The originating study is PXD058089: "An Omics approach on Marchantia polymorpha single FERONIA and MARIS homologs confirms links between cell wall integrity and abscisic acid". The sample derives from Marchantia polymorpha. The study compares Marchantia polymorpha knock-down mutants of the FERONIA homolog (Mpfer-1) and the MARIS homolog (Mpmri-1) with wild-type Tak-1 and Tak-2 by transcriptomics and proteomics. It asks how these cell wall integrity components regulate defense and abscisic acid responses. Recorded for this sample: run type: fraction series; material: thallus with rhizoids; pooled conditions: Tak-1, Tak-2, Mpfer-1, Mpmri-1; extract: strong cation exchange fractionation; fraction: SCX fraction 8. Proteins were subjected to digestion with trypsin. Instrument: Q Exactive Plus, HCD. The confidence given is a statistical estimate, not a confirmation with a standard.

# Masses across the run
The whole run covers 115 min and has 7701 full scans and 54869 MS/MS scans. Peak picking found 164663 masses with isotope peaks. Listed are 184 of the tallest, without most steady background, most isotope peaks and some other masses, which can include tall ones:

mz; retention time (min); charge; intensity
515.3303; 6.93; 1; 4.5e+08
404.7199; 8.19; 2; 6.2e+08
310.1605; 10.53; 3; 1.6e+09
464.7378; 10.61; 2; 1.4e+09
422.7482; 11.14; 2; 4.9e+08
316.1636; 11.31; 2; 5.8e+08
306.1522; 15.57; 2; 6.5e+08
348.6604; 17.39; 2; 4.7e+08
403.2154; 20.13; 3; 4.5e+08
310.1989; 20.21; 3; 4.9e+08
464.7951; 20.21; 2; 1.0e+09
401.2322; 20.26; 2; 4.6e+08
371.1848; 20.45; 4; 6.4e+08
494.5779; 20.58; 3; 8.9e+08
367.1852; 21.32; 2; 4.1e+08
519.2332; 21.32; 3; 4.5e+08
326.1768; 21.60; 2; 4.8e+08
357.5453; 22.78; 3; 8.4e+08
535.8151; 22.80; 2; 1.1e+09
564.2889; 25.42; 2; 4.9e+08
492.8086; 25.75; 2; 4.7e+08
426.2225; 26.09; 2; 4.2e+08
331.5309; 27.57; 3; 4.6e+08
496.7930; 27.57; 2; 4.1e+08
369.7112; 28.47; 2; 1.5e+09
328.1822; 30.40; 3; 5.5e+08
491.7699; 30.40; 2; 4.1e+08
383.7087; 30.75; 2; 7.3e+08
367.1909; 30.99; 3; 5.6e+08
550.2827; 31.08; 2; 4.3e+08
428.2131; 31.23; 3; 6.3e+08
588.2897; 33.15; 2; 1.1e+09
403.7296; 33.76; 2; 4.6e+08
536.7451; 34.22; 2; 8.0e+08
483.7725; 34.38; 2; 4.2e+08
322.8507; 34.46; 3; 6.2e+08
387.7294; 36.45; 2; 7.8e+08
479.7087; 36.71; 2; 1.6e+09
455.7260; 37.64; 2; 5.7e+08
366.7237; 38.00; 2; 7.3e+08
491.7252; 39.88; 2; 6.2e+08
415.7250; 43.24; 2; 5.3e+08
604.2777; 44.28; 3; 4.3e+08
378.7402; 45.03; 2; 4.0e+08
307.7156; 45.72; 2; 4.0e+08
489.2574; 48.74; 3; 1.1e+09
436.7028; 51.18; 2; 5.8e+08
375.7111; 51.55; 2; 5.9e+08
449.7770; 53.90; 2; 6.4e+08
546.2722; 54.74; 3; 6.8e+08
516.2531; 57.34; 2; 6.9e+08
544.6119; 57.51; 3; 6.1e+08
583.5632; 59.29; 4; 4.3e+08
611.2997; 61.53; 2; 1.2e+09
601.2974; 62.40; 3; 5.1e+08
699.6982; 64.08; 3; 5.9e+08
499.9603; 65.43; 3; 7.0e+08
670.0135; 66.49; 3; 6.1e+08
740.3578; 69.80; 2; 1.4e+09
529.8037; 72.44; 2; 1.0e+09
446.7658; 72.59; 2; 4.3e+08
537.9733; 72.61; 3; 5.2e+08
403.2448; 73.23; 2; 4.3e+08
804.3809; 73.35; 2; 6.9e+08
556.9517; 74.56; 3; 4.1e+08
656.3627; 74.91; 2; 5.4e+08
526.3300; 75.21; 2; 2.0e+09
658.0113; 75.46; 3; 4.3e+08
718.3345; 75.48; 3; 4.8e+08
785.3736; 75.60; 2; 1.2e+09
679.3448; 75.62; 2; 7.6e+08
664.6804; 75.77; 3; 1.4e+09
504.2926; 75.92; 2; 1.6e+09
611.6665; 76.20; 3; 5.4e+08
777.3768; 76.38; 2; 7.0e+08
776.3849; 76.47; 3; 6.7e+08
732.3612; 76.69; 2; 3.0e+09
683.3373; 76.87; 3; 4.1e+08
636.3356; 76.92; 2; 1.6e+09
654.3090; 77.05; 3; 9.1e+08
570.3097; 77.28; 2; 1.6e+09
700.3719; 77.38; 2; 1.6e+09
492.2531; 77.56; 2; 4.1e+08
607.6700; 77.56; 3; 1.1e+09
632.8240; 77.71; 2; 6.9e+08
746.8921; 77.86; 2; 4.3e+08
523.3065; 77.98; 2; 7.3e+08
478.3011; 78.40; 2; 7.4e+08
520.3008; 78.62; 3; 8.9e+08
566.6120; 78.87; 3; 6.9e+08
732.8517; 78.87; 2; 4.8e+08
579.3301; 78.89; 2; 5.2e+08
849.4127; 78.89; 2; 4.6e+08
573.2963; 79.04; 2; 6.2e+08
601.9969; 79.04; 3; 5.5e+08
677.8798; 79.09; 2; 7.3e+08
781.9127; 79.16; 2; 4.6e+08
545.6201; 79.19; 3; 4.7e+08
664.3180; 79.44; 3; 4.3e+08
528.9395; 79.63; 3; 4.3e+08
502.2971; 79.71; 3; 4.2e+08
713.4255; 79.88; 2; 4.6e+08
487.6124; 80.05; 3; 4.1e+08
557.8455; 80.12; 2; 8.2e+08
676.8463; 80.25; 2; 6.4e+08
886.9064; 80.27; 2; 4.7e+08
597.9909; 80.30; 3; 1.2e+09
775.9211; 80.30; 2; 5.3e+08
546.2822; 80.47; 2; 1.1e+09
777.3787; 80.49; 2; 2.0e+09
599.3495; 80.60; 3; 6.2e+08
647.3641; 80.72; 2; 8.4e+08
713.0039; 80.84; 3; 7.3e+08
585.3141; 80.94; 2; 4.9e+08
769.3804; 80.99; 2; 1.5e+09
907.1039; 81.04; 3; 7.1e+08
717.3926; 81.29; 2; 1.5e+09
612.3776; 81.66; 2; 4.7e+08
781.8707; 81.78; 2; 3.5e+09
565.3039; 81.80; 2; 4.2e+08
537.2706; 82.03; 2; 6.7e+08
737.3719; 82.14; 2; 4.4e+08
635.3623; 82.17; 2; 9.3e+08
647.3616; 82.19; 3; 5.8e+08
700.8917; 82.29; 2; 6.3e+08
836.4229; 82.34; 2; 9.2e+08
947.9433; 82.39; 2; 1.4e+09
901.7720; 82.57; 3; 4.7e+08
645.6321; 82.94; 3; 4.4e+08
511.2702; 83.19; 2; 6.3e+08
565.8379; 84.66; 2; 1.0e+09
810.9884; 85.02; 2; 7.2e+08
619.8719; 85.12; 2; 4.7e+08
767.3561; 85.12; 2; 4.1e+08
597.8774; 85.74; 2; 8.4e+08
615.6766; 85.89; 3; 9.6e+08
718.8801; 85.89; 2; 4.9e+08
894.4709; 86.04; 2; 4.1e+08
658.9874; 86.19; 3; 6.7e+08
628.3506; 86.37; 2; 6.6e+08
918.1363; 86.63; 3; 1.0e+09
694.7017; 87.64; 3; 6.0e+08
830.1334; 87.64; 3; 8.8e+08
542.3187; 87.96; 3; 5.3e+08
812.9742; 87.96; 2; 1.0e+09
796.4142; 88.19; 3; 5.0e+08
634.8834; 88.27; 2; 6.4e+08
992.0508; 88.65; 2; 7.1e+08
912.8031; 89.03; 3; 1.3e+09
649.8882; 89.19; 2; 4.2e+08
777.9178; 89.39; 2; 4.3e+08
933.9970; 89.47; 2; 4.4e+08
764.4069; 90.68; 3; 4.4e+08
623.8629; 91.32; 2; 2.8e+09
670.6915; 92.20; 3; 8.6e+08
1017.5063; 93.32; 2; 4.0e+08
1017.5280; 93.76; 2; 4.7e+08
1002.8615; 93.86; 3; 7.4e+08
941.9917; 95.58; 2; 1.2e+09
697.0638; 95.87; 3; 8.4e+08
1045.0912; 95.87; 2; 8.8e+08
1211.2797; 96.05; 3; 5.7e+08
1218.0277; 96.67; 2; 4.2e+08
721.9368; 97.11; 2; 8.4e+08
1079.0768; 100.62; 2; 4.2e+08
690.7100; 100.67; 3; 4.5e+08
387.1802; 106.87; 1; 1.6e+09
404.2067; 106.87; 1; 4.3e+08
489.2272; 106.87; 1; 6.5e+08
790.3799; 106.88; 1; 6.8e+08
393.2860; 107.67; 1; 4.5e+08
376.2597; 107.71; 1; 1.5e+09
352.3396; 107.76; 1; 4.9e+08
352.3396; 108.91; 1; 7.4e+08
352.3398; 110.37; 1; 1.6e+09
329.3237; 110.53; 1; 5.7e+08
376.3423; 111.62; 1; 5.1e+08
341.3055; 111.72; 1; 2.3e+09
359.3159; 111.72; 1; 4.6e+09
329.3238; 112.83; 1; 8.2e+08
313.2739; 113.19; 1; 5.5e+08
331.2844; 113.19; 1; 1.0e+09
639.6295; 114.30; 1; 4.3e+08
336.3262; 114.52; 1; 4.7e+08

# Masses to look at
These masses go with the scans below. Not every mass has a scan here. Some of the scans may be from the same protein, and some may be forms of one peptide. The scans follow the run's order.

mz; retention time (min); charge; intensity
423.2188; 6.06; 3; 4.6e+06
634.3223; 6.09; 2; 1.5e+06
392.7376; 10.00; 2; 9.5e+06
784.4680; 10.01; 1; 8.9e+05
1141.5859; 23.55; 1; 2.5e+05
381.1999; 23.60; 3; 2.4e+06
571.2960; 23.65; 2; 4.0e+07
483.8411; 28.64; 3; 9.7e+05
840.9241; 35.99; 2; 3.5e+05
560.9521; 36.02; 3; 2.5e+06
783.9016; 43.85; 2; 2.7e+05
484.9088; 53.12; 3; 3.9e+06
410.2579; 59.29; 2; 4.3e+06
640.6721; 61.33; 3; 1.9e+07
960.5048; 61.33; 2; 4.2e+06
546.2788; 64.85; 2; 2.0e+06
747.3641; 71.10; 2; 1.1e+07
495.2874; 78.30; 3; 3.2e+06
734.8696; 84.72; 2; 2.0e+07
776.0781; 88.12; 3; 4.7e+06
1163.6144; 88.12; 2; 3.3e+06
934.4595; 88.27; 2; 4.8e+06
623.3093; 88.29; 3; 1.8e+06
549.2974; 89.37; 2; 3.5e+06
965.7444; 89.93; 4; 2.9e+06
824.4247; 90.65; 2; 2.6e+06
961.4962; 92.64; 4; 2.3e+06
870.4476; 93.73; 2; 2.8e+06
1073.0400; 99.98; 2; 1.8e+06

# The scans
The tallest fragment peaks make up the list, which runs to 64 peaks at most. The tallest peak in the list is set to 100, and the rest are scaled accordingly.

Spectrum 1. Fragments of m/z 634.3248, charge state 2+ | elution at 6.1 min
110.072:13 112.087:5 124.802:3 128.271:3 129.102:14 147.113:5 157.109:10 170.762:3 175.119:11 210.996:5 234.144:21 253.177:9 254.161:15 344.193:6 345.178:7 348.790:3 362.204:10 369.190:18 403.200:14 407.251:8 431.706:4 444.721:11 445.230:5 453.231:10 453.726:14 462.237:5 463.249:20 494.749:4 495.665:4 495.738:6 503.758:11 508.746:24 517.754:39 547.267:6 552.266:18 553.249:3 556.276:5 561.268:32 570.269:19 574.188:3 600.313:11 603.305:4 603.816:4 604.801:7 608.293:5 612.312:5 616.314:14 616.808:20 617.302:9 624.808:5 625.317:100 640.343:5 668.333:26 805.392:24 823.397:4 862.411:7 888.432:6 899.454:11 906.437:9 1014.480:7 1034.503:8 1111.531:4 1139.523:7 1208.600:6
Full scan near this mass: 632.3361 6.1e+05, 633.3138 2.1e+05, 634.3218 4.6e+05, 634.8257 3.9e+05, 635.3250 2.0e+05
Top hit: RPDEAVHTQSK
ID confidence: 99%
From: ER membrane protein complex subunit 1 (AXG93_4094s1010, A0A176VXH6)
Explained peaks: 110.072: immonium H, 112.087: immonium R-17, 129.102: y1-18, 147.113: y1, 234.144: y2, 254.161: b2, 344.193: y3-18, 345.178: y3-17, 362.204: y3, 369.190: b3, 403.200: b7^2+, 444.721: b8-18^2+, 453.726: b8^2+, 463.249: y4, 508.746: b9-18^2+, 517.754: b9^2+, 547.267: y10-18^2+, 552.266: b10-18^2+, 556.276: y10^2+, 561.268: b10^2+, 600.313: y5, 625.317: p-18^2+, 640.343: a6, 668.333: b6, 805.392: b7, 888.432: b8-18, 899.454: y8, 906.437: b8, 1014.480: y9, 1034.503: b9, 1111.531: y10

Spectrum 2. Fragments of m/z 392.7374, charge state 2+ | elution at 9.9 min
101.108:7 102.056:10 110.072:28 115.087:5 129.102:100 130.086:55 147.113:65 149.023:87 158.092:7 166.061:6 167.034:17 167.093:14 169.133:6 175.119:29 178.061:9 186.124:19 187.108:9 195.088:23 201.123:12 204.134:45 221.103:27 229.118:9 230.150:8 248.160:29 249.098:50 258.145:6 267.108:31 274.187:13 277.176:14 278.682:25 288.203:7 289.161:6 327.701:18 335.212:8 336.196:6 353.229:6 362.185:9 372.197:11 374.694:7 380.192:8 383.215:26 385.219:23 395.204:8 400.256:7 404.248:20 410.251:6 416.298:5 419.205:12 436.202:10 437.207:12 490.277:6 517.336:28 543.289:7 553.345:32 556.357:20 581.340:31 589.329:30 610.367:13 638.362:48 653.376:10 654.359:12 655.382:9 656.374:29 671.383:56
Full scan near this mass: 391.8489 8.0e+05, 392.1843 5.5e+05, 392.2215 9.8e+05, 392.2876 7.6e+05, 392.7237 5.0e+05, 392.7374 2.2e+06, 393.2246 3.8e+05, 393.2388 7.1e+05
Top hit: LDRPVGK
ID confidence: 99%
From: Alpha-carbonic anhydrase domain-containing protein (MARPO_0063s0074, A0A2R6WRR0)
Explained peaks: 101.108: immonium K, 129.102: y1-18, 130.086: y1-17, 147.113: y1, 186.124: y2-18, 187.108: y2-17, 201.123: a2, 204.134: y2, 229.118: b2, 278.682: y5^2+, 336.196: y6^2+, 353.229: RPV internal, 385.219: b3, 400.256: y4, 410.251: RPVG internal, 553.345: a5, 556.357: y5, 581.340: b5, 610.367: a6, 638.362: b6, 653.376: y6-18, 654.359: y6-17, 671.383: y6

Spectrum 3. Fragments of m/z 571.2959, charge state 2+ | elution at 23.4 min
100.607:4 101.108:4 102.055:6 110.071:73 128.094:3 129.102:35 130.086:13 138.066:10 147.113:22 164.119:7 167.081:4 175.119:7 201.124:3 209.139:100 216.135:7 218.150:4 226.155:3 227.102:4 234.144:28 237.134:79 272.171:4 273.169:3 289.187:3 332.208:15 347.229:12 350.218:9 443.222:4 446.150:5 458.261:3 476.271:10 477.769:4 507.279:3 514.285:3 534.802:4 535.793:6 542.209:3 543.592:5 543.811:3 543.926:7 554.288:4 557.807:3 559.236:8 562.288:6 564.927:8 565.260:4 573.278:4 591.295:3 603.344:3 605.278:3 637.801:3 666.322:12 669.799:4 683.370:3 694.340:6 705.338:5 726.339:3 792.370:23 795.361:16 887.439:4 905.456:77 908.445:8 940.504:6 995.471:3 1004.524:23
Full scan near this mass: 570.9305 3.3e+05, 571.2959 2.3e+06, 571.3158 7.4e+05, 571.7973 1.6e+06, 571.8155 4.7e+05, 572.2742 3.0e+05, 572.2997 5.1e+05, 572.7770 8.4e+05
Top hit: HVISNDELSK
ID confidence: 99%
From: beta-ketoacyl-[acyl-carrier-protein] synthase III (MARPO_0040s0081, A0A2R6X2S2)
Explained peaks: 101.108: immonium K, 102.055: immonium E, 110.071: immonium H, 129.102: y1-18, 130.086: y1-17, 147.113: y1, 201.124: IS internal, 209.139: a2, 216.135: y2-18, 234.144: y2, 237.134: b2, 332.208: b3-18, 347.229: y3, 350.218: b3, 446.150: SNDE internal, 458.261: y4-18, 476.271: y4, 562.288: p-18^2+, 591.295: y5, 666.322: b6, 705.338: y6, 792.370: y7, 795.361: b7, 887.439: y8-18, 905.456: y8, 908.445: b8, 995.471: b9, 1004.524: y9

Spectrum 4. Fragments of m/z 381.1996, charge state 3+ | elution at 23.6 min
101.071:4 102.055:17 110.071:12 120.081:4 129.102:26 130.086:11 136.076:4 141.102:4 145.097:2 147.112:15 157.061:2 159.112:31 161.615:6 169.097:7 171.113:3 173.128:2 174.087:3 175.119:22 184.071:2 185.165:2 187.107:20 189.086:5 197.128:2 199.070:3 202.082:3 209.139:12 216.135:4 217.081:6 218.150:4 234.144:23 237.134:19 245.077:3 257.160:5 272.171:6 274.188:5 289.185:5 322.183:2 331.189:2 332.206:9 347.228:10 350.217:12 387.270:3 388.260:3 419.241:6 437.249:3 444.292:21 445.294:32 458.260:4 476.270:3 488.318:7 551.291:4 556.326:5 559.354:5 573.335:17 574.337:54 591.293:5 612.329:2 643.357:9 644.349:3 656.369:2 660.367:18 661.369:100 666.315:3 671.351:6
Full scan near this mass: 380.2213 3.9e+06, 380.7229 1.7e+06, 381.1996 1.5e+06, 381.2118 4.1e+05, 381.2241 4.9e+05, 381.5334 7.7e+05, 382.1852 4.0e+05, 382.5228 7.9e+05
The same neutral mass as scan 3, in a different charge state and at about the same time. The peaks in common include that scan's b2, b3, b6, y1, y2, y3, y4 and y5.
Top hit: HVISNDELSK
ID confidence: 99%
From: beta-ketoacyl-[acyl-carrier-protein] synthase III (MARPO_0040s0081, A0A2R6X2S2)
Explained peaks: 102.055: immonium E, 110.071: immonium H, 129.102: y1-18, 130.086: y1-17, 147.112: y1, 209.139: a2, 216.135: y2-18, 234.144: y2, 237.134: b2, 332.206: b3-18, 347.228: y3, 350.217: b3, 419.241: b4-18, 437.249: b4, 458.260: y4-18, 476.270: y4, 551.291: b5, 591.293: y5, 666.315: b6

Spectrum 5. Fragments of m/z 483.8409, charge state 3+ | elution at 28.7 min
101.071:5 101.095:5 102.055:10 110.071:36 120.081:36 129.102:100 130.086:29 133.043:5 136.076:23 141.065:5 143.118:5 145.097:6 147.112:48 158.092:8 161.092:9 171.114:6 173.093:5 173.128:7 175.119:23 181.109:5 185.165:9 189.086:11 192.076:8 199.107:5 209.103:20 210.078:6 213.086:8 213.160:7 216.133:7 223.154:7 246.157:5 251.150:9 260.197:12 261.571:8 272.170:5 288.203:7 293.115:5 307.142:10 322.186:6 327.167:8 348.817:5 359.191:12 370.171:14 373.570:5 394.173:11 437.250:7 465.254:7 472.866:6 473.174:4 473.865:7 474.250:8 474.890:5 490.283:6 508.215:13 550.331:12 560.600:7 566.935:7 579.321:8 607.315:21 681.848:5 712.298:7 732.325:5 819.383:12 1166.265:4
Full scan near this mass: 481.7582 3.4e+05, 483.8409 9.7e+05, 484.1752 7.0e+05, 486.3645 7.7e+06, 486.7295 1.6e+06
Top hit: unidentified

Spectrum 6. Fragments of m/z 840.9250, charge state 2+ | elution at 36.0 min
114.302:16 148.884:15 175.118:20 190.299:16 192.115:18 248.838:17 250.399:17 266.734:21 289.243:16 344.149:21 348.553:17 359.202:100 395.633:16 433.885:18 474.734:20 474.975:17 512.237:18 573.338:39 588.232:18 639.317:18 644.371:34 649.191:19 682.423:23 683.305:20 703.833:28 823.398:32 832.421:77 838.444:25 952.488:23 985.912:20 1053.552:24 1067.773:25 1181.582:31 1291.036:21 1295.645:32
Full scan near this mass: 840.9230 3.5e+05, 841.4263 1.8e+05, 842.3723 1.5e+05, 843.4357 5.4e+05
Top hit: SGLQNGATNGHATLPSR
ID confidence: 99%
From: beta-ketoacyl-[acyl-carrier-protein] synthase III (MARPO_0040s0081, A0A2R6X2S2)
Explained peaks: 175.118: y1, 359.202: y3, 573.338: y5, 639.317: y13-18^2+, 644.371: y6, 703.833: y14-17^2+, 832.421: p-17^2+, 838.444: y8, 952.488: y9, 1053.552: y10, 1181.582: y12, 1295.645: y13

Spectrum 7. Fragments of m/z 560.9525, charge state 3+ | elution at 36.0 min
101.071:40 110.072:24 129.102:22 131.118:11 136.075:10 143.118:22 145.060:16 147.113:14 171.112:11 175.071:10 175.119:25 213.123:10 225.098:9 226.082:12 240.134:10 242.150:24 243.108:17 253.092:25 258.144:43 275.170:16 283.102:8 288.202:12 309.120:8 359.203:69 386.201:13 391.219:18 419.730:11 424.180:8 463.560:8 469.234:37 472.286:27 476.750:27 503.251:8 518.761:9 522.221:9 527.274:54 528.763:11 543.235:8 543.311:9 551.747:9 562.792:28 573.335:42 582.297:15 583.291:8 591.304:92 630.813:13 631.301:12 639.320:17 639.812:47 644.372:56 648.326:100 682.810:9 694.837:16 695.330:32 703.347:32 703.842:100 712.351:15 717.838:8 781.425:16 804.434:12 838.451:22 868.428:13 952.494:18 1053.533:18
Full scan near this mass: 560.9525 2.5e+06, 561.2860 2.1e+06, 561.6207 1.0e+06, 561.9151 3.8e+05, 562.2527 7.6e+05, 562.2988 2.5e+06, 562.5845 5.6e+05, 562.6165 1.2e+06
The same neutral mass as scan 6, in a different charge state and at about the same time. Recurring here: that scan's y1, y3, y5, y6, y8, y9 and y10.
Top hit: SGLQNGATNGHATLPSR
ID confidence: 99%
From: beta-ketoacyl-[acyl-carrier-protein] synthase III (MARPO_0040s0081, A0A2R6X2S2)
Explained peaks: 101.071: immonium Q, 110.072: immonium H, 143.118: GL-28 internal, 145.060: b2, 171.112: GL internal, 175.119: y1, 240.134: b3-18, 242.150: LQ internal, 243.108: QN internal, 258.144: b3, 359.203: y3, 386.201: b4, 391.219: y7^2+, 419.730: y8^2+, 472.286: y4, 476.750: y9^2+, 518.761: y10-17^2+, 527.274: y10^2+, 562.792: y11^2+, 573.335: y5, 582.297: y12-18^2+, 591.304: y12^2+, 639.320: y13-18^2+, 639.812: y13-17^2+, 644.372: y6, 648.326: y13^2+, 703.347: y14-18^2+, 703.842: y14-17^2+, 712.351: y14^2+, 781.425: y7, 838.451: y8, 952.494: y9, 1053.533: y10

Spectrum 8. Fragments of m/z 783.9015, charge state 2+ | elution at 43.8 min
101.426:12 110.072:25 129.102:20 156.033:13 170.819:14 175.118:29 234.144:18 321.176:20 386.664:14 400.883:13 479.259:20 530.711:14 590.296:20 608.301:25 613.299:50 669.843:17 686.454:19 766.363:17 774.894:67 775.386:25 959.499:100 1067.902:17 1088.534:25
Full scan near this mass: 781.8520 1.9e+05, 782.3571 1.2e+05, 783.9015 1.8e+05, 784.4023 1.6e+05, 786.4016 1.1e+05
Top hit: EVLHEPMKEIGER
ID confidence: 90%
From: Uncharacterized protein (AXG93_2402s1220, A0A176VUG9)
Explained peaks: 110.072: immonium H, 175.118: y1, 479.259: b4, 590.296: b5-18, 608.301: b5, 613.299: y10^2+, 669.843: y11^2+, 774.894: p-18^2+, 775.386: p-17^2+, 959.499: y8, 1088.534: y9

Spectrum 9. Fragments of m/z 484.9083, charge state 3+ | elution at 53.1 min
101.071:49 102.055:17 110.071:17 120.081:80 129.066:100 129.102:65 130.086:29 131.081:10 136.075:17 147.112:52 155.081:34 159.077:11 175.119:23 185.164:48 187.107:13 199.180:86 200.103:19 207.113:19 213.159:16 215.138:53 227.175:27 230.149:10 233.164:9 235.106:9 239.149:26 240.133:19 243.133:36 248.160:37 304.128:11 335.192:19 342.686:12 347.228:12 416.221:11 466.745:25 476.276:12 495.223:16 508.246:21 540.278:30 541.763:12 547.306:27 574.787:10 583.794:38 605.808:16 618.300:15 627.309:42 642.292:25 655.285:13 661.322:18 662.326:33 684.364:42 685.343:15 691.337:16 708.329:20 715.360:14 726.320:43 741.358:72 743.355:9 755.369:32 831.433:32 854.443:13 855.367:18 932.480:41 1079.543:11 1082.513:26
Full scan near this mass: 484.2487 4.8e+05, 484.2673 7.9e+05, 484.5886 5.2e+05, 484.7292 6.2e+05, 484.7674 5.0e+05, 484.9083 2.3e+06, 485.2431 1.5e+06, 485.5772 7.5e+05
Top hit: AGASSFTFHAEVTK
ID confidence: 99%
From: ribulose-phosphate 3-epimerase (AXG93_3964s1060, A0A176WCC3)
Explained peaks: 101.071: a2, 102.055: immonium E, 110.071: immonium H, 120.081: immonium F, 129.066: b2, 129.102: y1-18, 130.086: y1-17, 131.081: AS-28 internal, 147.112: y1, 159.077: AS internal, 200.103: b3, 207.113: SF-28 internal, 230.149: y2-18, 235.106: SF internal, 248.160: y2, 342.686: y6^2+, 347.228: y3, 416.221: y7^2+, 466.745: y8^2+, 540.278: y9^2+, 547.306: y5, 574.787: y10-18^2+, 583.794: y10^2+, 618.300: y11-18^2+, 627.309: y11^2+, 684.364: y6, 691.337: y13^2+, 831.433: y7, 932.480: y8, 1079.543: y9

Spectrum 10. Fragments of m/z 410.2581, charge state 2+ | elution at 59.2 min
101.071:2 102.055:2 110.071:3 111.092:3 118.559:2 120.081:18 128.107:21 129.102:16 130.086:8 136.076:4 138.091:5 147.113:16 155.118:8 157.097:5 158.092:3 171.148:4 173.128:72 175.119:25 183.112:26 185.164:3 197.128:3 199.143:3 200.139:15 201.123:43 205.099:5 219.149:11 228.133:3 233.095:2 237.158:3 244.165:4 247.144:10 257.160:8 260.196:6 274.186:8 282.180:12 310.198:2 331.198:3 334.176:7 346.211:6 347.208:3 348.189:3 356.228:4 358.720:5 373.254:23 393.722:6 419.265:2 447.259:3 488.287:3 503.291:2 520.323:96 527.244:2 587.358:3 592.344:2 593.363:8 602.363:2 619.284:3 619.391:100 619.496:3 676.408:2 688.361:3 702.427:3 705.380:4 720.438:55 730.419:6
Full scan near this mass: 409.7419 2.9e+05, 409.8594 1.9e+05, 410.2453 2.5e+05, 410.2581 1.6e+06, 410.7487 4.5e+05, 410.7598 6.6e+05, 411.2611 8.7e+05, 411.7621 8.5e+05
Top hit: VTVFVVR
ID confidence: 99%
From: Plastocyanin-like domain-containing protein (MARPO_0186s0019, A0A2R6W1J5)
Explained peaks: 120.081: immonium F, 158.092: y1-17, 171.148: VV-28 internal, 173.128: a2, 175.119: y1, 183.112: b2-18, 199.143: VV internal, 201.123: b2, 219.149: VF-28 internal, 247.144: VF internal, 257.160: y2-17, 274.186: y2, 282.180: b3-18, 310.198: y5^2+, 346.211: VFV internal, 348.189: TVF internal, 356.228: y3-17, 373.254: y3, 419.265: a4, 447.259: b4, 520.323: y4, 602.363: y5-17, 619.391: y5, 702.427: y6-18, 720.438: y6

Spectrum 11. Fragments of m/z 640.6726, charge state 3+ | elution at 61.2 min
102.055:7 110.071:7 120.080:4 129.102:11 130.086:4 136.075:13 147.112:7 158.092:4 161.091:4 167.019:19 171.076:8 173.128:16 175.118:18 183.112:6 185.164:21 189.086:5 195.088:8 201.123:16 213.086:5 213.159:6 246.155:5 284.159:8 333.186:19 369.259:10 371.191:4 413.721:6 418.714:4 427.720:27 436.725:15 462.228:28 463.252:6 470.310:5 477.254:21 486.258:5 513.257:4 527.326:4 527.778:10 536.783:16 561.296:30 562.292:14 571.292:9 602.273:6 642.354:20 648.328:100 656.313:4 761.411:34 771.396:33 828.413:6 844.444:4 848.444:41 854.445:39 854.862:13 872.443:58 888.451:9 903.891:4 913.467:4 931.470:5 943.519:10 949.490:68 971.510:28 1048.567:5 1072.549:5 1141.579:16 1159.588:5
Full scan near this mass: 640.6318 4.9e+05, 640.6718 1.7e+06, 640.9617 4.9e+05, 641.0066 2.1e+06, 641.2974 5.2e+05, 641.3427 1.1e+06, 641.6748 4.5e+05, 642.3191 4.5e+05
Top hit: RVITGDETVTSLSVESAR
ID confidence: 99%
From: beta-ketoacyl-[acyl-carrier-protein] synthase III (MARPO_0040s0081, A0A2R6X2S2)
Explained peaks: 102.055: immonium E, 120.080: b2-17^2+, 158.092: y1-17, 161.091: TS-28 internal, 171.076: TS-18 internal, 173.128: TV-28 internal, 175.118: y1, 183.112: TV-18 internal, 185.164: VI-28 internal, 189.086: TS internal, 201.123: TV internal, 213.159: VI internal, 246.155: y2, 333.186: y3, 369.259: b3, 427.720: b8-18^2+, 436.725: b8^2+, 462.228: y4, 470.310: b4, 477.254: b9-18^2+, 486.258: b9^2+, 527.326: b5, 527.778: b10-18^2+, 536.783: b10^2+, 561.296: y5, 571.292: b11-18^2+, 642.354: b6, 648.328: y6, 761.411: y7, 771.396: b7, 844.444: a8, 848.444: y8, 872.443: b8, 943.519: a9, 949.490: y9, 971.510: b9, 1048.567: y10, 1072.549: b10, 1141.579: b11-18, 1159.588: b11

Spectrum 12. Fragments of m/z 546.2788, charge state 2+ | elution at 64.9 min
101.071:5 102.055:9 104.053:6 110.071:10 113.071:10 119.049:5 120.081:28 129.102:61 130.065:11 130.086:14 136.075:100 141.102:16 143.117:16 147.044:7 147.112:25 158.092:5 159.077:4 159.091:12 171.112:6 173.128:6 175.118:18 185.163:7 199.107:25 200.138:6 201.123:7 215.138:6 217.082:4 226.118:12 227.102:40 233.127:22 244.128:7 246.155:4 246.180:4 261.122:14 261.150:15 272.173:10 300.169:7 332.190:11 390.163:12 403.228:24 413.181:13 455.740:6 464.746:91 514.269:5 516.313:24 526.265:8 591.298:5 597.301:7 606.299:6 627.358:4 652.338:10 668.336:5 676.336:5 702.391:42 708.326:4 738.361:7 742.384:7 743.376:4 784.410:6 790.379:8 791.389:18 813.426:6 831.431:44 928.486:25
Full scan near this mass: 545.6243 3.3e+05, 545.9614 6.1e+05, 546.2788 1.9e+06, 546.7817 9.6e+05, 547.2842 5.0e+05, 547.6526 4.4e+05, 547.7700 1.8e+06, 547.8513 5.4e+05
Top hit: YPEWLAANK
ID confidence: 99%
From: Uncharacterized protein (AXG93_2402s1220, A0A176VUG9)
Explained peaks: 102.055: immonium E, 129.102: y1-18, 130.086: y1-17, 136.075: immonium Y, 147.112: y1, 159.091: immonium W, 199.107: PE-28 internal, 227.102: PE internal, 233.127: a2, 244.128: y2-17, 261.122: b2, 272.173: WL-28 internal, 300.169: WL internal, 332.190: y3, 390.163: b3, 403.228: y4, 413.181: PEW internal, 455.740: y8-18^2+, 464.746: y8^2+, 516.313: y5, 526.265: PEWL internal, 597.301: PEWLA internal, 668.336: PEWLAA internal, 702.391: y6, 813.426: y7-18, 831.431: y7, 928.486: y8

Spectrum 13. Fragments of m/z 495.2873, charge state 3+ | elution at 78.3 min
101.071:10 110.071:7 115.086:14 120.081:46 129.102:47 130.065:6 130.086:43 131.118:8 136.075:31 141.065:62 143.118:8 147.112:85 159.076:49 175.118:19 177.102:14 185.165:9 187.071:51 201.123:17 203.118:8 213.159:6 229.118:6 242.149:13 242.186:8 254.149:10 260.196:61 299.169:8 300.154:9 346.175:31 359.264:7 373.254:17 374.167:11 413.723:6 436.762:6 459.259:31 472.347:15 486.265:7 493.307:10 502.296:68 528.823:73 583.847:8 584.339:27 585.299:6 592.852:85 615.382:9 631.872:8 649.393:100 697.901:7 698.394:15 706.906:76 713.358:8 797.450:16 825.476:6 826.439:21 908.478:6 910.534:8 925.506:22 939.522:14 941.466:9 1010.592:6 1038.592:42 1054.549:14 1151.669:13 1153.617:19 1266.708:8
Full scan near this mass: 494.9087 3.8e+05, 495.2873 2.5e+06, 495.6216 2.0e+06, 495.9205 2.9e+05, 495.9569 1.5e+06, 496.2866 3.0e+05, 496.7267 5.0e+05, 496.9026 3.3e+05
Top hit: ADLQALREDLVIK
ID confidence: 99%
From: ER membrane protein complex subunit 1 (AXG93_4094s1010, A0A176VXH6)
Explained peaks: 101.071: immonium Q, 129.102: y1-18, 130.086: y1-17, 147.112: y1, 159.076: a2, 185.165: LV-28 internal, 187.071: b2, 201.123: DL-28 internal, 213.159: LV internal, 229.118: DL internal, 242.149: LQ internal, 242.186: y2-18, 260.196: y2, 300.154: b3, 359.264: y3, 436.762: y7^2+, 472.347: y4, 493.307: y8^2+, 528.823: y9^2+, 583.847: y10-18^2+, 584.339: y10-17^2+, 592.852: y10^2+, 649.393: y11^2+, 697.901: y12-18^2+, 698.394: y12-17^2+, 706.906: y12^2+

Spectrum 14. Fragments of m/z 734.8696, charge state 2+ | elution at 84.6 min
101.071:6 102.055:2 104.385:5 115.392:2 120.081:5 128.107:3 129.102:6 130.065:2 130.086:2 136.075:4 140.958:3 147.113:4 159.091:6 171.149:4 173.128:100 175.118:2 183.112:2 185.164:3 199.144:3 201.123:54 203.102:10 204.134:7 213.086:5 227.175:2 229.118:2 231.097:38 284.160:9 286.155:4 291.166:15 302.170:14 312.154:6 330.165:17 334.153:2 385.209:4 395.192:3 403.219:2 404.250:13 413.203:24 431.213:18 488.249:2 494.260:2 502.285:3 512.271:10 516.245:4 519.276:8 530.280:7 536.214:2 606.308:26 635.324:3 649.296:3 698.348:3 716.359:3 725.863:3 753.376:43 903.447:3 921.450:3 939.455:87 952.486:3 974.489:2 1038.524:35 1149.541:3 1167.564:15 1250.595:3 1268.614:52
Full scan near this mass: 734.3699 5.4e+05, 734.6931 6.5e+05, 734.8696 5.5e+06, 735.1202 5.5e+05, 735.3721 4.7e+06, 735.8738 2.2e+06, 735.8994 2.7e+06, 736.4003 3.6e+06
Top hit: TVTEVWFSDLSGK
ID confidence: 99%
From: Uncharacterized protein (AXG93_1865s1190, A0A176WI59)
Explained peaks: 102.055: immonium E, 120.081: immonium F, 129.102: y1-18, 130.086: y1-17, 147.113: y1, 159.091: immonium W, 173.128: a2, 183.112: b2-18, 201.123: b2, 203.102: TE-28 internal, 204.134: y2, 213.086: TE-18 internal, 229.118: EV internal, 231.097: TE internal, 284.160: b3-18, 286.155: VW internal, 291.166: y3, 302.170: b3, 312.154: VTE-18 internal, 330.165: VTE internal, 334.153: WF internal, 403.219: a4, 404.250: y4, 413.203: b4-18, 431.213: b4, 502.285: a5, 512.271: b5-18, 516.245: TEVW internal, 519.276: y5, 530.280: b5, 536.214: WFSD internal, 606.308: y6, 698.348: b6-18, 716.359: b6, 725.863: p-18^2+, 753.376: y7, 921.450: y8-18, 939.455: y8, 1038.524: y9, 1167.564: y10, 1250.595: y11-18, 1268.614: y11

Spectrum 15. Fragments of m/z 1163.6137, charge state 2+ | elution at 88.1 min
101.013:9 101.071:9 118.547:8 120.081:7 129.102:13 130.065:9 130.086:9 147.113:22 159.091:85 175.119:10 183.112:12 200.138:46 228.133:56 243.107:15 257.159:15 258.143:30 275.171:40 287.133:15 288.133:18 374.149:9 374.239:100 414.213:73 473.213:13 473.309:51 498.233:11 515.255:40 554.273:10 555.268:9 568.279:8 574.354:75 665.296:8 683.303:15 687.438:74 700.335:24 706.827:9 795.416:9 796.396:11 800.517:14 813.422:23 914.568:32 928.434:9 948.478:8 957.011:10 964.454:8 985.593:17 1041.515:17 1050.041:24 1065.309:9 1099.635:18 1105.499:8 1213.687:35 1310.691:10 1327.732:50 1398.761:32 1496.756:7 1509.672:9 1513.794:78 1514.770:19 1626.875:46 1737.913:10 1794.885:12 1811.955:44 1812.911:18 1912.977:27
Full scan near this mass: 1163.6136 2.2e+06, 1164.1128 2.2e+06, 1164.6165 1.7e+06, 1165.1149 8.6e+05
Top hit: NLWTGQLDANNNANILTVVQK
ID confidence: 99%
From: Uncharacterized protein (AXG93_1865s1190, A0A176WI59)
Explained peaks: 101.071: immonium Q, 129.102: y1-18, 130.086: y1-17, 147.113: y1, 159.091: immonium W, 200.138: a2, 228.133: b2, 257.159: y2-18, 258.143: y2-17, 275.171: y2, 287.133: TGQ internal, 288.133: WT internal, 374.239: y3, 414.213: b3, 473.213: WTGQ internal, 473.309: y4, 498.233: b4-17, 515.255: b4, 554.273: b5-18, 574.354: y5, 683.303: b6-17, 687.438: y6, 700.335: b6, 795.416: b7-18, 796.396: b7-17, 800.517: y7, 813.422: b7, 914.568: y8, 948.478: y18-17^2+, 957.011: y18^2+, 985.593: y9, 1041.515: y19-17^2+, 1050.041: y19^2+, 1099.635: y10, 1213.687: y11, 1310.691: y12-17, 1327.732: y12, 1398.761: y13, 1496.756: y14-17, 1509.672: b14-17, 1513.794: y14, 1626.875: y15, 1737.913: y16-17, 1811.955: y17, 1912.977: y18

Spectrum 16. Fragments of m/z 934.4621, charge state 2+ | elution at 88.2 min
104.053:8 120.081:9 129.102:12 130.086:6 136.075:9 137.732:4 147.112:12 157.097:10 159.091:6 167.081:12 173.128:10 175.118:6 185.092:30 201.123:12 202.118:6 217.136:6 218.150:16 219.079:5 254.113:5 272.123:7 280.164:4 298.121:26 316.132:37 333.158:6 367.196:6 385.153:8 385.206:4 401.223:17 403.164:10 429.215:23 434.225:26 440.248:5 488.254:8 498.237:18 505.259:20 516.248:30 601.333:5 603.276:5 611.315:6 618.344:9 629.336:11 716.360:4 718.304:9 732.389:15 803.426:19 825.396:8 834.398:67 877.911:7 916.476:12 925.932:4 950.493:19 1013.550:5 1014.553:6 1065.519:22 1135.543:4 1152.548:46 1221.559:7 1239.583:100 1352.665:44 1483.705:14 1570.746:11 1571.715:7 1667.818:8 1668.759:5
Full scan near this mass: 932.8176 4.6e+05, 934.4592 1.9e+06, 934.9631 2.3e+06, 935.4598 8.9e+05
Top hit: ISPSMLSSDFANLASEAK
ID confidence: 99%
From: ribulose-phosphate 3-epimerase (AXG93_3964s1060, A0A176WCC3)
Explained peaks: 104.053: immonium M, 120.081: immonium F, 129.102: y1-18, 130.086: y1-17, 147.112: y1, 157.097: SP-28 internal, 167.081: SP-18 internal, 173.128: a2, 185.092: SP internal, 201.123: b2, 218.150: y2, 219.079: SM internal, 254.113: SPS-18 internal, 272.123: SPS internal, 280.164: b3-18, 298.121: PSM-18 internal, 316.132: PSM internal, 333.158: FAN internal, 367.196: b4-18, 385.206: b4, 403.164: SPSM internal, 429.215: PSML internal, 434.225: y4, 488.254: a5, 498.237: b5-18, 505.259: y5, 516.248: b5, 601.333: a6, 603.276: PSMLSS internal, 611.315: b6-18, 618.344: y6, 629.336: b6, 716.360: b7, 732.389: y7, 803.426: y8, 825.396: y16-18^2+, 834.398: y16^2+, 877.911: y17^2+, 950.493: y9, 1065.519: y10, 1152.548: y11, 1221.559: y12-18, 1239.583: y12, 1352.665: y13, 1483.705: y14, 1570.746: y15

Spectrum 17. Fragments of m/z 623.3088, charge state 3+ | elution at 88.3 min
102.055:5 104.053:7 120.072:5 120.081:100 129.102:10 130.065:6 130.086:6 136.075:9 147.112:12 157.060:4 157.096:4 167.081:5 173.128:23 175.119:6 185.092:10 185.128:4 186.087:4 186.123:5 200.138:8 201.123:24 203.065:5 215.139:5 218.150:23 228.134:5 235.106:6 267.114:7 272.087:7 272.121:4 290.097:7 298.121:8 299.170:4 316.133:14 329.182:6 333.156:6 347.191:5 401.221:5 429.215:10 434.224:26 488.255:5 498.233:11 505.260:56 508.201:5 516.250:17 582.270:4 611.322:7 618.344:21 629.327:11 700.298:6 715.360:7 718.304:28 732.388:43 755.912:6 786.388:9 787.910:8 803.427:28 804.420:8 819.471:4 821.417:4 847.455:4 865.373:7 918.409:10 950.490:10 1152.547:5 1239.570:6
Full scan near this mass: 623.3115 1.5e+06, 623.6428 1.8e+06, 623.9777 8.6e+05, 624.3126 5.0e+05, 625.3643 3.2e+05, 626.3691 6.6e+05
Same neutral mass as scan 16, in a different charge state and at about the same time. Recurring here: that scan's y4, y5, y6, y7, y8, y9, y11 and y12.
Top hit: ISPSMLSSDFANLASEAK
ID confidence: 99%
From: ribulose-phosphate 3-epimerase (AXG93_3964s1060, A0A176WCC3)
Explained peaks: 102.055: immonium E, 104.053: immonium M, 120.081: immonium F, 129.102: y1-18, 130.086: y1-17, 147.112: y1, 157.096: SP-28 internal, 167.081: SP-18 internal, 173.128: a2, 185.092: SP internal, 185.128: LA internal, 186.087: AN internal, 200.138: y2-18, 201.123: b2, 203.065: SD internal, 218.150: y2, 228.134: NL internal, 272.087: SSD-18 internal, 272.121: SPS internal, 290.097: SSD internal, 298.121: PSM-18 internal, 299.170: ANL internal, 316.133: PSM internal, 329.182: y3-18, 333.156: FAN internal, 347.191: y3, 429.215: PSML internal, 434.224: y4, 488.255: a5, 498.233: b5-18, 505.260: y5, 516.250: b5, 611.322: b6-18, 618.344: y6, 629.327: b6, 715.360: y7-17, 732.388: y7, 786.388: y8-17, 803.427: y8, 918.409: b9, 950.490: y9, 1152.547: y11, 1239.570: y12

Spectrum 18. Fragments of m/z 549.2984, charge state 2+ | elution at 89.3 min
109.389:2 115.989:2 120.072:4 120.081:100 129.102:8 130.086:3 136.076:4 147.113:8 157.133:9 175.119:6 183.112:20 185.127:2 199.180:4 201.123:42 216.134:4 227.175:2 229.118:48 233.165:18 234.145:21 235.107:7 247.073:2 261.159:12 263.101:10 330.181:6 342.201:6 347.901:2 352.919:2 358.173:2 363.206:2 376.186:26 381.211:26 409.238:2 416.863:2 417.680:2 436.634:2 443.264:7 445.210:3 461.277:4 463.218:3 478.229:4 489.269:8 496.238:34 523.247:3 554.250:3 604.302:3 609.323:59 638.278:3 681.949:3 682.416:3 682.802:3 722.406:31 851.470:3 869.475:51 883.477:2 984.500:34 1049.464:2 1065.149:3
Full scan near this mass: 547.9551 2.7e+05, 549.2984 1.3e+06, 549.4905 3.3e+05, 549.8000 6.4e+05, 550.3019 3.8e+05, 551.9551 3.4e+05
Top hit: LDFLIDFSK
ID confidence: 99%
From: Plastocyanin-like domain-containing protein (MARPO_0186s0019, A0A2R6W1J5)
Explained peaks: 120.081: immonium F, 129.102: y1-18, 130.086: y1-17, 147.113: y1, 199.180: LI-28 internal, 201.123: a2, 216.134: y2-18, 227.175: LI internal, 229.118: b2, 233.165: FL-28 internal, 234.145: y2, 235.107: FS internal, 261.159: FL internal, 263.101: DF internal, 342.201: LID internal, 358.173: b3-18, 363.206: y3-18, 376.186: b3, 381.211: y3, 461.277: a4, 463.218: IDFS internal, 478.229: y4-18, 489.269: b4, 496.238: y4, 609.323: y5, 722.406: y6, 851.470: y7-18, 869.475: y7, 984.500: y8

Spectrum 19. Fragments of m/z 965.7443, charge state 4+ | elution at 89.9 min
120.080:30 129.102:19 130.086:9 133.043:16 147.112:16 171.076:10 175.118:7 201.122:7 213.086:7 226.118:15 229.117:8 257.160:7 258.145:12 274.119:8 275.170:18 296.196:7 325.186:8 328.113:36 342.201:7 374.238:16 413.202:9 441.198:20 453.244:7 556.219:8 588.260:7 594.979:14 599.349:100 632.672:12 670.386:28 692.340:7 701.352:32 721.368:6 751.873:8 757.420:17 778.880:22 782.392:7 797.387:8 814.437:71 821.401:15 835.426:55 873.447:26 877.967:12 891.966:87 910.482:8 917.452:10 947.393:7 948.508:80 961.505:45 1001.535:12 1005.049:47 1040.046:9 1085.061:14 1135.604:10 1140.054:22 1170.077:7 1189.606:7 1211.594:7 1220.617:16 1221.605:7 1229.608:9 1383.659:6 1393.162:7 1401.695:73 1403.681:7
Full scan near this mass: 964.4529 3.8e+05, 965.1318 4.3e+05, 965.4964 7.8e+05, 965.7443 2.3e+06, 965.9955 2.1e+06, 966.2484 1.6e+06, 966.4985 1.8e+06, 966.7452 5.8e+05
Top hit: KALEM(+15.99)ANVKPEDVDLILLC(+57.02)TSTPDDLFGSAPQVQK via the M+1 peak
ID confidence: 99%
From: beta-ketoacyl-[acyl-carrier-protein] synthase III (MARPO_0040s0081, A0A2R6X2S2)
Explained peaks: 120.080: immonium F, 129.102: y1-18, 130.086: y1-17, 133.043: immonium C(cam), 147.112: y1, 201.122: DL-28 internal, 213.086: PD internal, 226.118: PQ internal, 229.117: DL internal, 257.160: y2-18, 258.145: y2-17, 274.119: LC(+57.02) internal, 275.170: y2, 296.196: b3-17, 325.186: PQV internal, 328.113: PDD internal, 342.201: DLI internal, 374.238: y3, 441.198: PEDV internal, 453.244: PQVQ internal, 556.219: PEDVD internal, 588.260: PDDLF internal, 594.979: b16^3+, 599.349: y5, 632.672: b17^3+, 670.386: y6, 692.340: y13-18^2+, 701.352: y13^2+, 721.368: b13^2+, 751.873: y14^2+, 757.420: y7, 778.880: b14^2+, 814.437: y8, 835.426: b15^2+, 873.447: b8, 891.966: b16^2+, 948.508: b17^2+, 961.505: y9, 1001.535: b9, 1005.049: b18^2+, 1085.061: b19^2+, 1189.606: y11, 1220.617: y33^3+, 1401.695: y13

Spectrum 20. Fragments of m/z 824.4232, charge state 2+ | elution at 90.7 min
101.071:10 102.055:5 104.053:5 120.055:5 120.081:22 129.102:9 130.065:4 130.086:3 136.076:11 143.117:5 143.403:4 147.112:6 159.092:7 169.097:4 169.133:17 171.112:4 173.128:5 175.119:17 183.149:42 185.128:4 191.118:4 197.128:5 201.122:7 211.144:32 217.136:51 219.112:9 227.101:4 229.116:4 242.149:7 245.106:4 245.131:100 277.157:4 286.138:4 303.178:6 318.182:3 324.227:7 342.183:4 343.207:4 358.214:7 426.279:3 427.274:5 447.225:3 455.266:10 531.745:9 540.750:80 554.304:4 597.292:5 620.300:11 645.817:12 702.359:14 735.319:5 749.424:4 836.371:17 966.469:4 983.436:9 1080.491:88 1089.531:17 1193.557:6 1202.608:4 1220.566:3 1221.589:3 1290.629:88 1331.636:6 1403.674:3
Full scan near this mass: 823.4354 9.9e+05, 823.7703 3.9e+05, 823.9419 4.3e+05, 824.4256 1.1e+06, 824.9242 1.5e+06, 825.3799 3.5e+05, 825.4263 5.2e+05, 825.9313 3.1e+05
Top hit: LMIPLPFTDTSEQR
ID confidence: 99%
From: ER membrane protein complex subunit 1 (AXG93_4094s1010, A0A176VXH6)
Explained peaks: 101.071: immonium Q, 102.055: immonium E, 104.053: immonium M, 120.081: immonium F, 175.119: y1, 183.149: IP-28 internal, 211.144: IP internal, 217.136: a2, 245.131: b2, 303.178: y2, 324.227: IPL internal, 342.183: MIP internal, 358.214: b3, 427.274: a4, 455.266: b4, 531.745: y9-18^2+, 540.750: y9^2+, 597.292: y10^2+, 620.300: y5, 645.817: y11^2+, 702.359: y12^2+, 735.319: y6, 836.371: y7, 983.436: y8, 1080.491: y9, 1290.629: y11

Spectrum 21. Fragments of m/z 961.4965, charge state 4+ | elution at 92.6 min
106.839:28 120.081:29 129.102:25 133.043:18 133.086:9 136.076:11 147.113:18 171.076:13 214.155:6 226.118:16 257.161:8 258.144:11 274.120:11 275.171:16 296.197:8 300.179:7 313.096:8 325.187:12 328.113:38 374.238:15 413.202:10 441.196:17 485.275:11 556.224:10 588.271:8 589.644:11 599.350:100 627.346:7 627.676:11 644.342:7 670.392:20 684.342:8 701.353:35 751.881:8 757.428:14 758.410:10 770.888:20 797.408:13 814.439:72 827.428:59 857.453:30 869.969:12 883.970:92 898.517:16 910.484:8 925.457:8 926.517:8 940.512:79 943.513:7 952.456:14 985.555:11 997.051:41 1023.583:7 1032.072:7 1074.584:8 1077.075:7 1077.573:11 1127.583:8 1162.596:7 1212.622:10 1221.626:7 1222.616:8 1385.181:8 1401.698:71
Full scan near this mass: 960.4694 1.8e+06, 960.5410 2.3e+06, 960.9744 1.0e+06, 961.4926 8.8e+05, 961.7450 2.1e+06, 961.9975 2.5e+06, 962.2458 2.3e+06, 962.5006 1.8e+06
Top hit: KALEMANVKPEDVDLILLC(+57.02)TSTPDDLFGSAPQVQK
ID confidence: 99%
From: beta-ketoacyl-[acyl-carrier-protein] synthase III (MARPO_0040s0081, A0A2R6X2S2)
Explained peaks: 120.081: immonium F, 129.102: y1-18, 133.043: immonium C(cam), 147.113: y1, 226.118: PQ internal, 257.161: y2-18, 258.144: y2-17, 274.120: LC(+57.02) internal, 275.171: y2, 296.197: b3-17, 300.179: y5^2+, 325.187: PQV internal, 328.113: PDD internal, 374.238: y3, 441.196: PEDV internal, 485.275: y4-17, 556.224: PEDVD internal, 589.644: b16^3+, 599.350: y5, 627.346: b17^3+, 627.676: b17^3+ M+1, 644.342: b6, 670.392: y6, 701.353: y13^2+, 751.881: y14^2+, 757.428: y7, 770.888: b14^2+, 797.408: y8-17, 814.439: y8, 827.428: b15^2+, 857.453: b8, 883.970: b16^2+, 940.512: b17^2+, 985.555: b9, 997.051: b18^2+, 1074.584: y10, 1077.075: b19^2+, 1077.573: b19^2+ M+1, 1127.583: b20^2+, 1162.596: b21-17^2+, 1212.622: b22-18^2+, 1221.626: b22^2+, 1385.181: b25^2+, 1401.698: y13

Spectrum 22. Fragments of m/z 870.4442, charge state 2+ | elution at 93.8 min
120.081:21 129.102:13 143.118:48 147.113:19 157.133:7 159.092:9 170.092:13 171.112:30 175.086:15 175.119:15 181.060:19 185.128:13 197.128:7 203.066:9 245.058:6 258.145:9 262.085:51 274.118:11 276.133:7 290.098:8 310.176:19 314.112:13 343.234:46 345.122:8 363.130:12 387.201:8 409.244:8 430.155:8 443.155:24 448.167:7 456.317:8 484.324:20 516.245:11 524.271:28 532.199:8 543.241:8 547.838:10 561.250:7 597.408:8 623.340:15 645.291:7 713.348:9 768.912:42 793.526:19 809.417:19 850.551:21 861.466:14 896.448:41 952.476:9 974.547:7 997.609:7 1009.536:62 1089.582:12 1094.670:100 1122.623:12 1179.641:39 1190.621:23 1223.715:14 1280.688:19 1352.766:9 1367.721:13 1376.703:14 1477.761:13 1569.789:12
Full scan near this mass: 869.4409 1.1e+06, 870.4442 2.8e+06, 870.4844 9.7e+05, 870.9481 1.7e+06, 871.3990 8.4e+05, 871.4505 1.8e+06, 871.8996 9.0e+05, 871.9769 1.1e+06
Top hit: GISDSTGILSWVDVYK
ID confidence: 99%
From: ER membrane protein complex subunit 1 (AXG93_4094s1010, A0A176VXH6)
Explained peaks: 129.102: y1-18, 143.118: a2, 147.113: y1, 159.092: immonium W, 171.112: b2, 258.145: b3, 290.098: SDS internal, 310.176: y2, 387.201: LSW internal, 409.244: y3, 524.271: y4, 543.241: b6-18, 561.250: b6, 623.340: y5, 713.348: b8-18, 809.417: y6, 896.448: y7, 1009.536: y8, 1122.623: y9, 1179.641: y10, 1280.688: y11, 1367.721: y12, 1569.789: y14
Probable co-eluting peptide: NM(+15.99)TWTDIFEEIPVK (2+), giving 262.085: b2, 343.234: y3, 363.130: b3, 456.317: y4, 861.466: y7, 1089.582: y9, 1376.703: y11, 1477.761: y12

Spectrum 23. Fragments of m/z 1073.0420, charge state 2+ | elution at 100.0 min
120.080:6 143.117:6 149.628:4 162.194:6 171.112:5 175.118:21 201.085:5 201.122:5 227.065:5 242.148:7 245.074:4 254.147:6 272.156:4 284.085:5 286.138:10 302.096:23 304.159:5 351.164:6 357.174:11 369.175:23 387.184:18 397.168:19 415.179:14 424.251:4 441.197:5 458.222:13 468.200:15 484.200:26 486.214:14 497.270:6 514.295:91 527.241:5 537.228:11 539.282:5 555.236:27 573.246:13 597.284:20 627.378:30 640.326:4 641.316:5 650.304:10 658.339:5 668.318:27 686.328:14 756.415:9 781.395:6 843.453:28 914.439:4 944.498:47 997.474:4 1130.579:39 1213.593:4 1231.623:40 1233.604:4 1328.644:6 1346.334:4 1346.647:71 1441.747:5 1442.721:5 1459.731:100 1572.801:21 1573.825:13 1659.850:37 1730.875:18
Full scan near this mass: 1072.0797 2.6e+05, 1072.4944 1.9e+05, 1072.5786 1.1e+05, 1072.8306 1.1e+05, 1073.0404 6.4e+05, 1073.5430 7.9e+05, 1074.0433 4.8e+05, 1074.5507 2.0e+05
Top hit: EDGLASIIDTWTSELPLER
ID confidence: 99%
From: ER membrane protein complex subunit 1 (AXG93_4094s1010, A0A176VXH6)
Explained peaks: 143.117: GL-28 internal, 171.112: GL internal, 175.118: y1, 201.122: SI internal, 227.065: b2-18, 242.148: GLA internal, 245.074: b2, 254.147: LAS-18 internal, 272.156: LAS internal, 284.085: b3-18, 286.138: DGL internal, 302.096: b3, 304.159: y2, 357.174: DGLA internal, 387.184: a4, 397.168: b4-18, 415.179: b4, 458.222: a5, 468.200: b5-18, 486.214: b5, 497.270: y4-17, 514.295: y4, 555.236: b6-18, 573.246: b6, 627.378: y5, 658.339: a7, 668.318: b7-18, 686.328: b7, 756.415: y6, 843.453: y7, 914.439: b9, 944.498: y8, 997.474: b10-18, 1130.579: y9, 1231.623: y10, 1328.644: y11-18, 1346.647: y11, 1459.731: y12, 1572.801: y13, 1659.850: y14, 1730.875: y15

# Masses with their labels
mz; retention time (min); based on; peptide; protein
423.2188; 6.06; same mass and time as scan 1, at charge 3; RPDEAVHTQSK; ER membrane protein complex subunit 1 (A0A176VXH6)
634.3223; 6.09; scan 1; RPDEAVHTQSK; ER membrane protein complex subunit 1 (A0A176VXH6)
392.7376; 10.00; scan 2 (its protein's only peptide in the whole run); LDRPVGK; Alpha-carbonic anhydrase domain-containing protein (A0A2R6WRR0) (rests on one peptide)
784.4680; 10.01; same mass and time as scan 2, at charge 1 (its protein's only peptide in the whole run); LDRPVGK; Alpha-carbonic anhydrase domain-containing protein (A0A2R6WRR0) (rests on one peptide)
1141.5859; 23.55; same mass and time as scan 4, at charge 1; HVISNDELSK; beta-ketoacyl-[acyl-carrier-protein] synthase III (A0A2R6X2S2)
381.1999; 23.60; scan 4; HVISNDELSK; beta-ketoacyl-[acyl-carrier-protein] synthase III (A0A2R6X2S2)
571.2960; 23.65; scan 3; HVISNDELSK; beta-ketoacyl-[acyl-carrier-protein] synthase III (A0A2R6X2S2)
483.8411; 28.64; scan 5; not assigned; -
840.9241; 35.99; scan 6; SGLQNGATNGHATLPSR; beta-ketoacyl-[acyl-carrier-protein] synthase III (A0A2R6X2S2)
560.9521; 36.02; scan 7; SGLQNGATNGHATLPSR; beta-ketoacyl-[acyl-carrier-protein] synthase III (A0A2R6X2S2)
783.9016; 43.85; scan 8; EVLHEPMKEIGER; Uncharacterized protein (A0A176VUG9)
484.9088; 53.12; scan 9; AGASSFTFHAEVTK; ribulose-phosphate 3-epimerase (A0A176WCC3)
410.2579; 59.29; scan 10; VTVFVVR; Plastocyanin-like domain-containing protein (A0A2R6W1J5)
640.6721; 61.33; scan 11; RVITGDETVTSLSVESAR; beta-ketoacyl-[acyl-carrier-protein] synthase III (A0A2R6X2S2)
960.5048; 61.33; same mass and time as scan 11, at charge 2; RVITGDETVTSLSVESAR; beta-ketoacyl-[acyl-carrier-protein] synthase III (A0A2R6X2S2)
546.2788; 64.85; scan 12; YPEWLAANK; Uncharacterized protein (A0A176VUG9)
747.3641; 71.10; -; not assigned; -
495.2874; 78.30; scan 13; ADLQALREDLVIK; ER membrane protein complex subunit 1 (A0A176VXH6)
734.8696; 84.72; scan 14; TVTEVWFSDLSGK; Uncharacterized protein (A0A176WI59)
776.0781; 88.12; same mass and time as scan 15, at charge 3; NLWTGQLDANNNANILTVVQK; Uncharacterized protein (A0A176WI59)
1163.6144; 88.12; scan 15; NLWTGQLDANNNANILTVVQK; Uncharacterized protein (A0A176WI59)
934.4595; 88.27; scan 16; ISPSMLSSDFANLASEAK; ribulose-phosphate 3-epimerase (A0A176WCC3)
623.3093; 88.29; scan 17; ISPSMLSSDFANLASEAK; ribulose-phosphate 3-epimerase (A0A176WCC3)
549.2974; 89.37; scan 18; LDFLIDFSK; Plastocyanin-like domain-containing protein (A0A2R6W1J5)
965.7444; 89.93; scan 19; KALEM(+15.99)ANVKPEDVDLILLC(+57.02)TSTPDDLFGSAPQVQK via the M+1 peak; beta-ketoacyl-[acyl-carrier-protein] synthase III (A0A2R6X2S2)
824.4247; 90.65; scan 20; LMIPLPFTDTSEQR; ER membrane protein complex subunit 1 (A0A176VXH6)
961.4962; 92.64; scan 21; KALEMANVKPEDVDLILLC(+57.02)TSTPDDLFGSAPQVQK; beta-ketoacyl-[acyl-carrier-protein] synthase III (A0A2R6X2S2)
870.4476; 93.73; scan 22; GISDSTGILSWVDVYK; ER membrane protein complex subunit 1 (A0A176VXH6)
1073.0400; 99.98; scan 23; EDGLASIIDTWTSELPLER; ER membrane protein complex subunit 1 (A0A176VXH6)

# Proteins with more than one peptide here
- Scans 1, 13, 20, 22 and 23: 5 peptides of ER membrane protein complex subunit 1 (AXG93_4094s1010, A0A176VXH6). These scans cover residues 174-186, 422-440, 568-583, 598-611 and 700-710 of its 998 residues.
- Scans 3, 4, 6, 7, 11, 19 and 21: 4 peptides of beta-ketoacyl-[acyl-carrier-protein] synthase III (MARPO_0040s0081, A0A2R6X2S2). These scans cover residues 97-106, 125-177 and 283-299 of its 418 residues.
- Scans 8 and 12: 2 peptides of Uncharacterized protein (AXG93_2402s1220, A0A176VUG9). These scans cover residues 175-196 of its 287 residues.
- Scans 9, 16 and 17: 2 peptides of ribulose-phosphate 3-epimerase (AXG93_3964s1060, A0A176WCC3). These scans cover residues 13-30 and 96-109 of its 242 residues.
- Scans 10 and 18: 2 peptides of Plastocyanin-like domain-containing protein (MARPO_0186s0019, A0A2R6W1J5). These scans cover residues 348-356 and 540-546 of its 594 residues.
- Scans 14 and 15: 2 peptides of Uncharacterized protein (AXG93_1865s1190, A0A176WI59). These scans cover residues 200-220 and 223-235 of its 243 residues.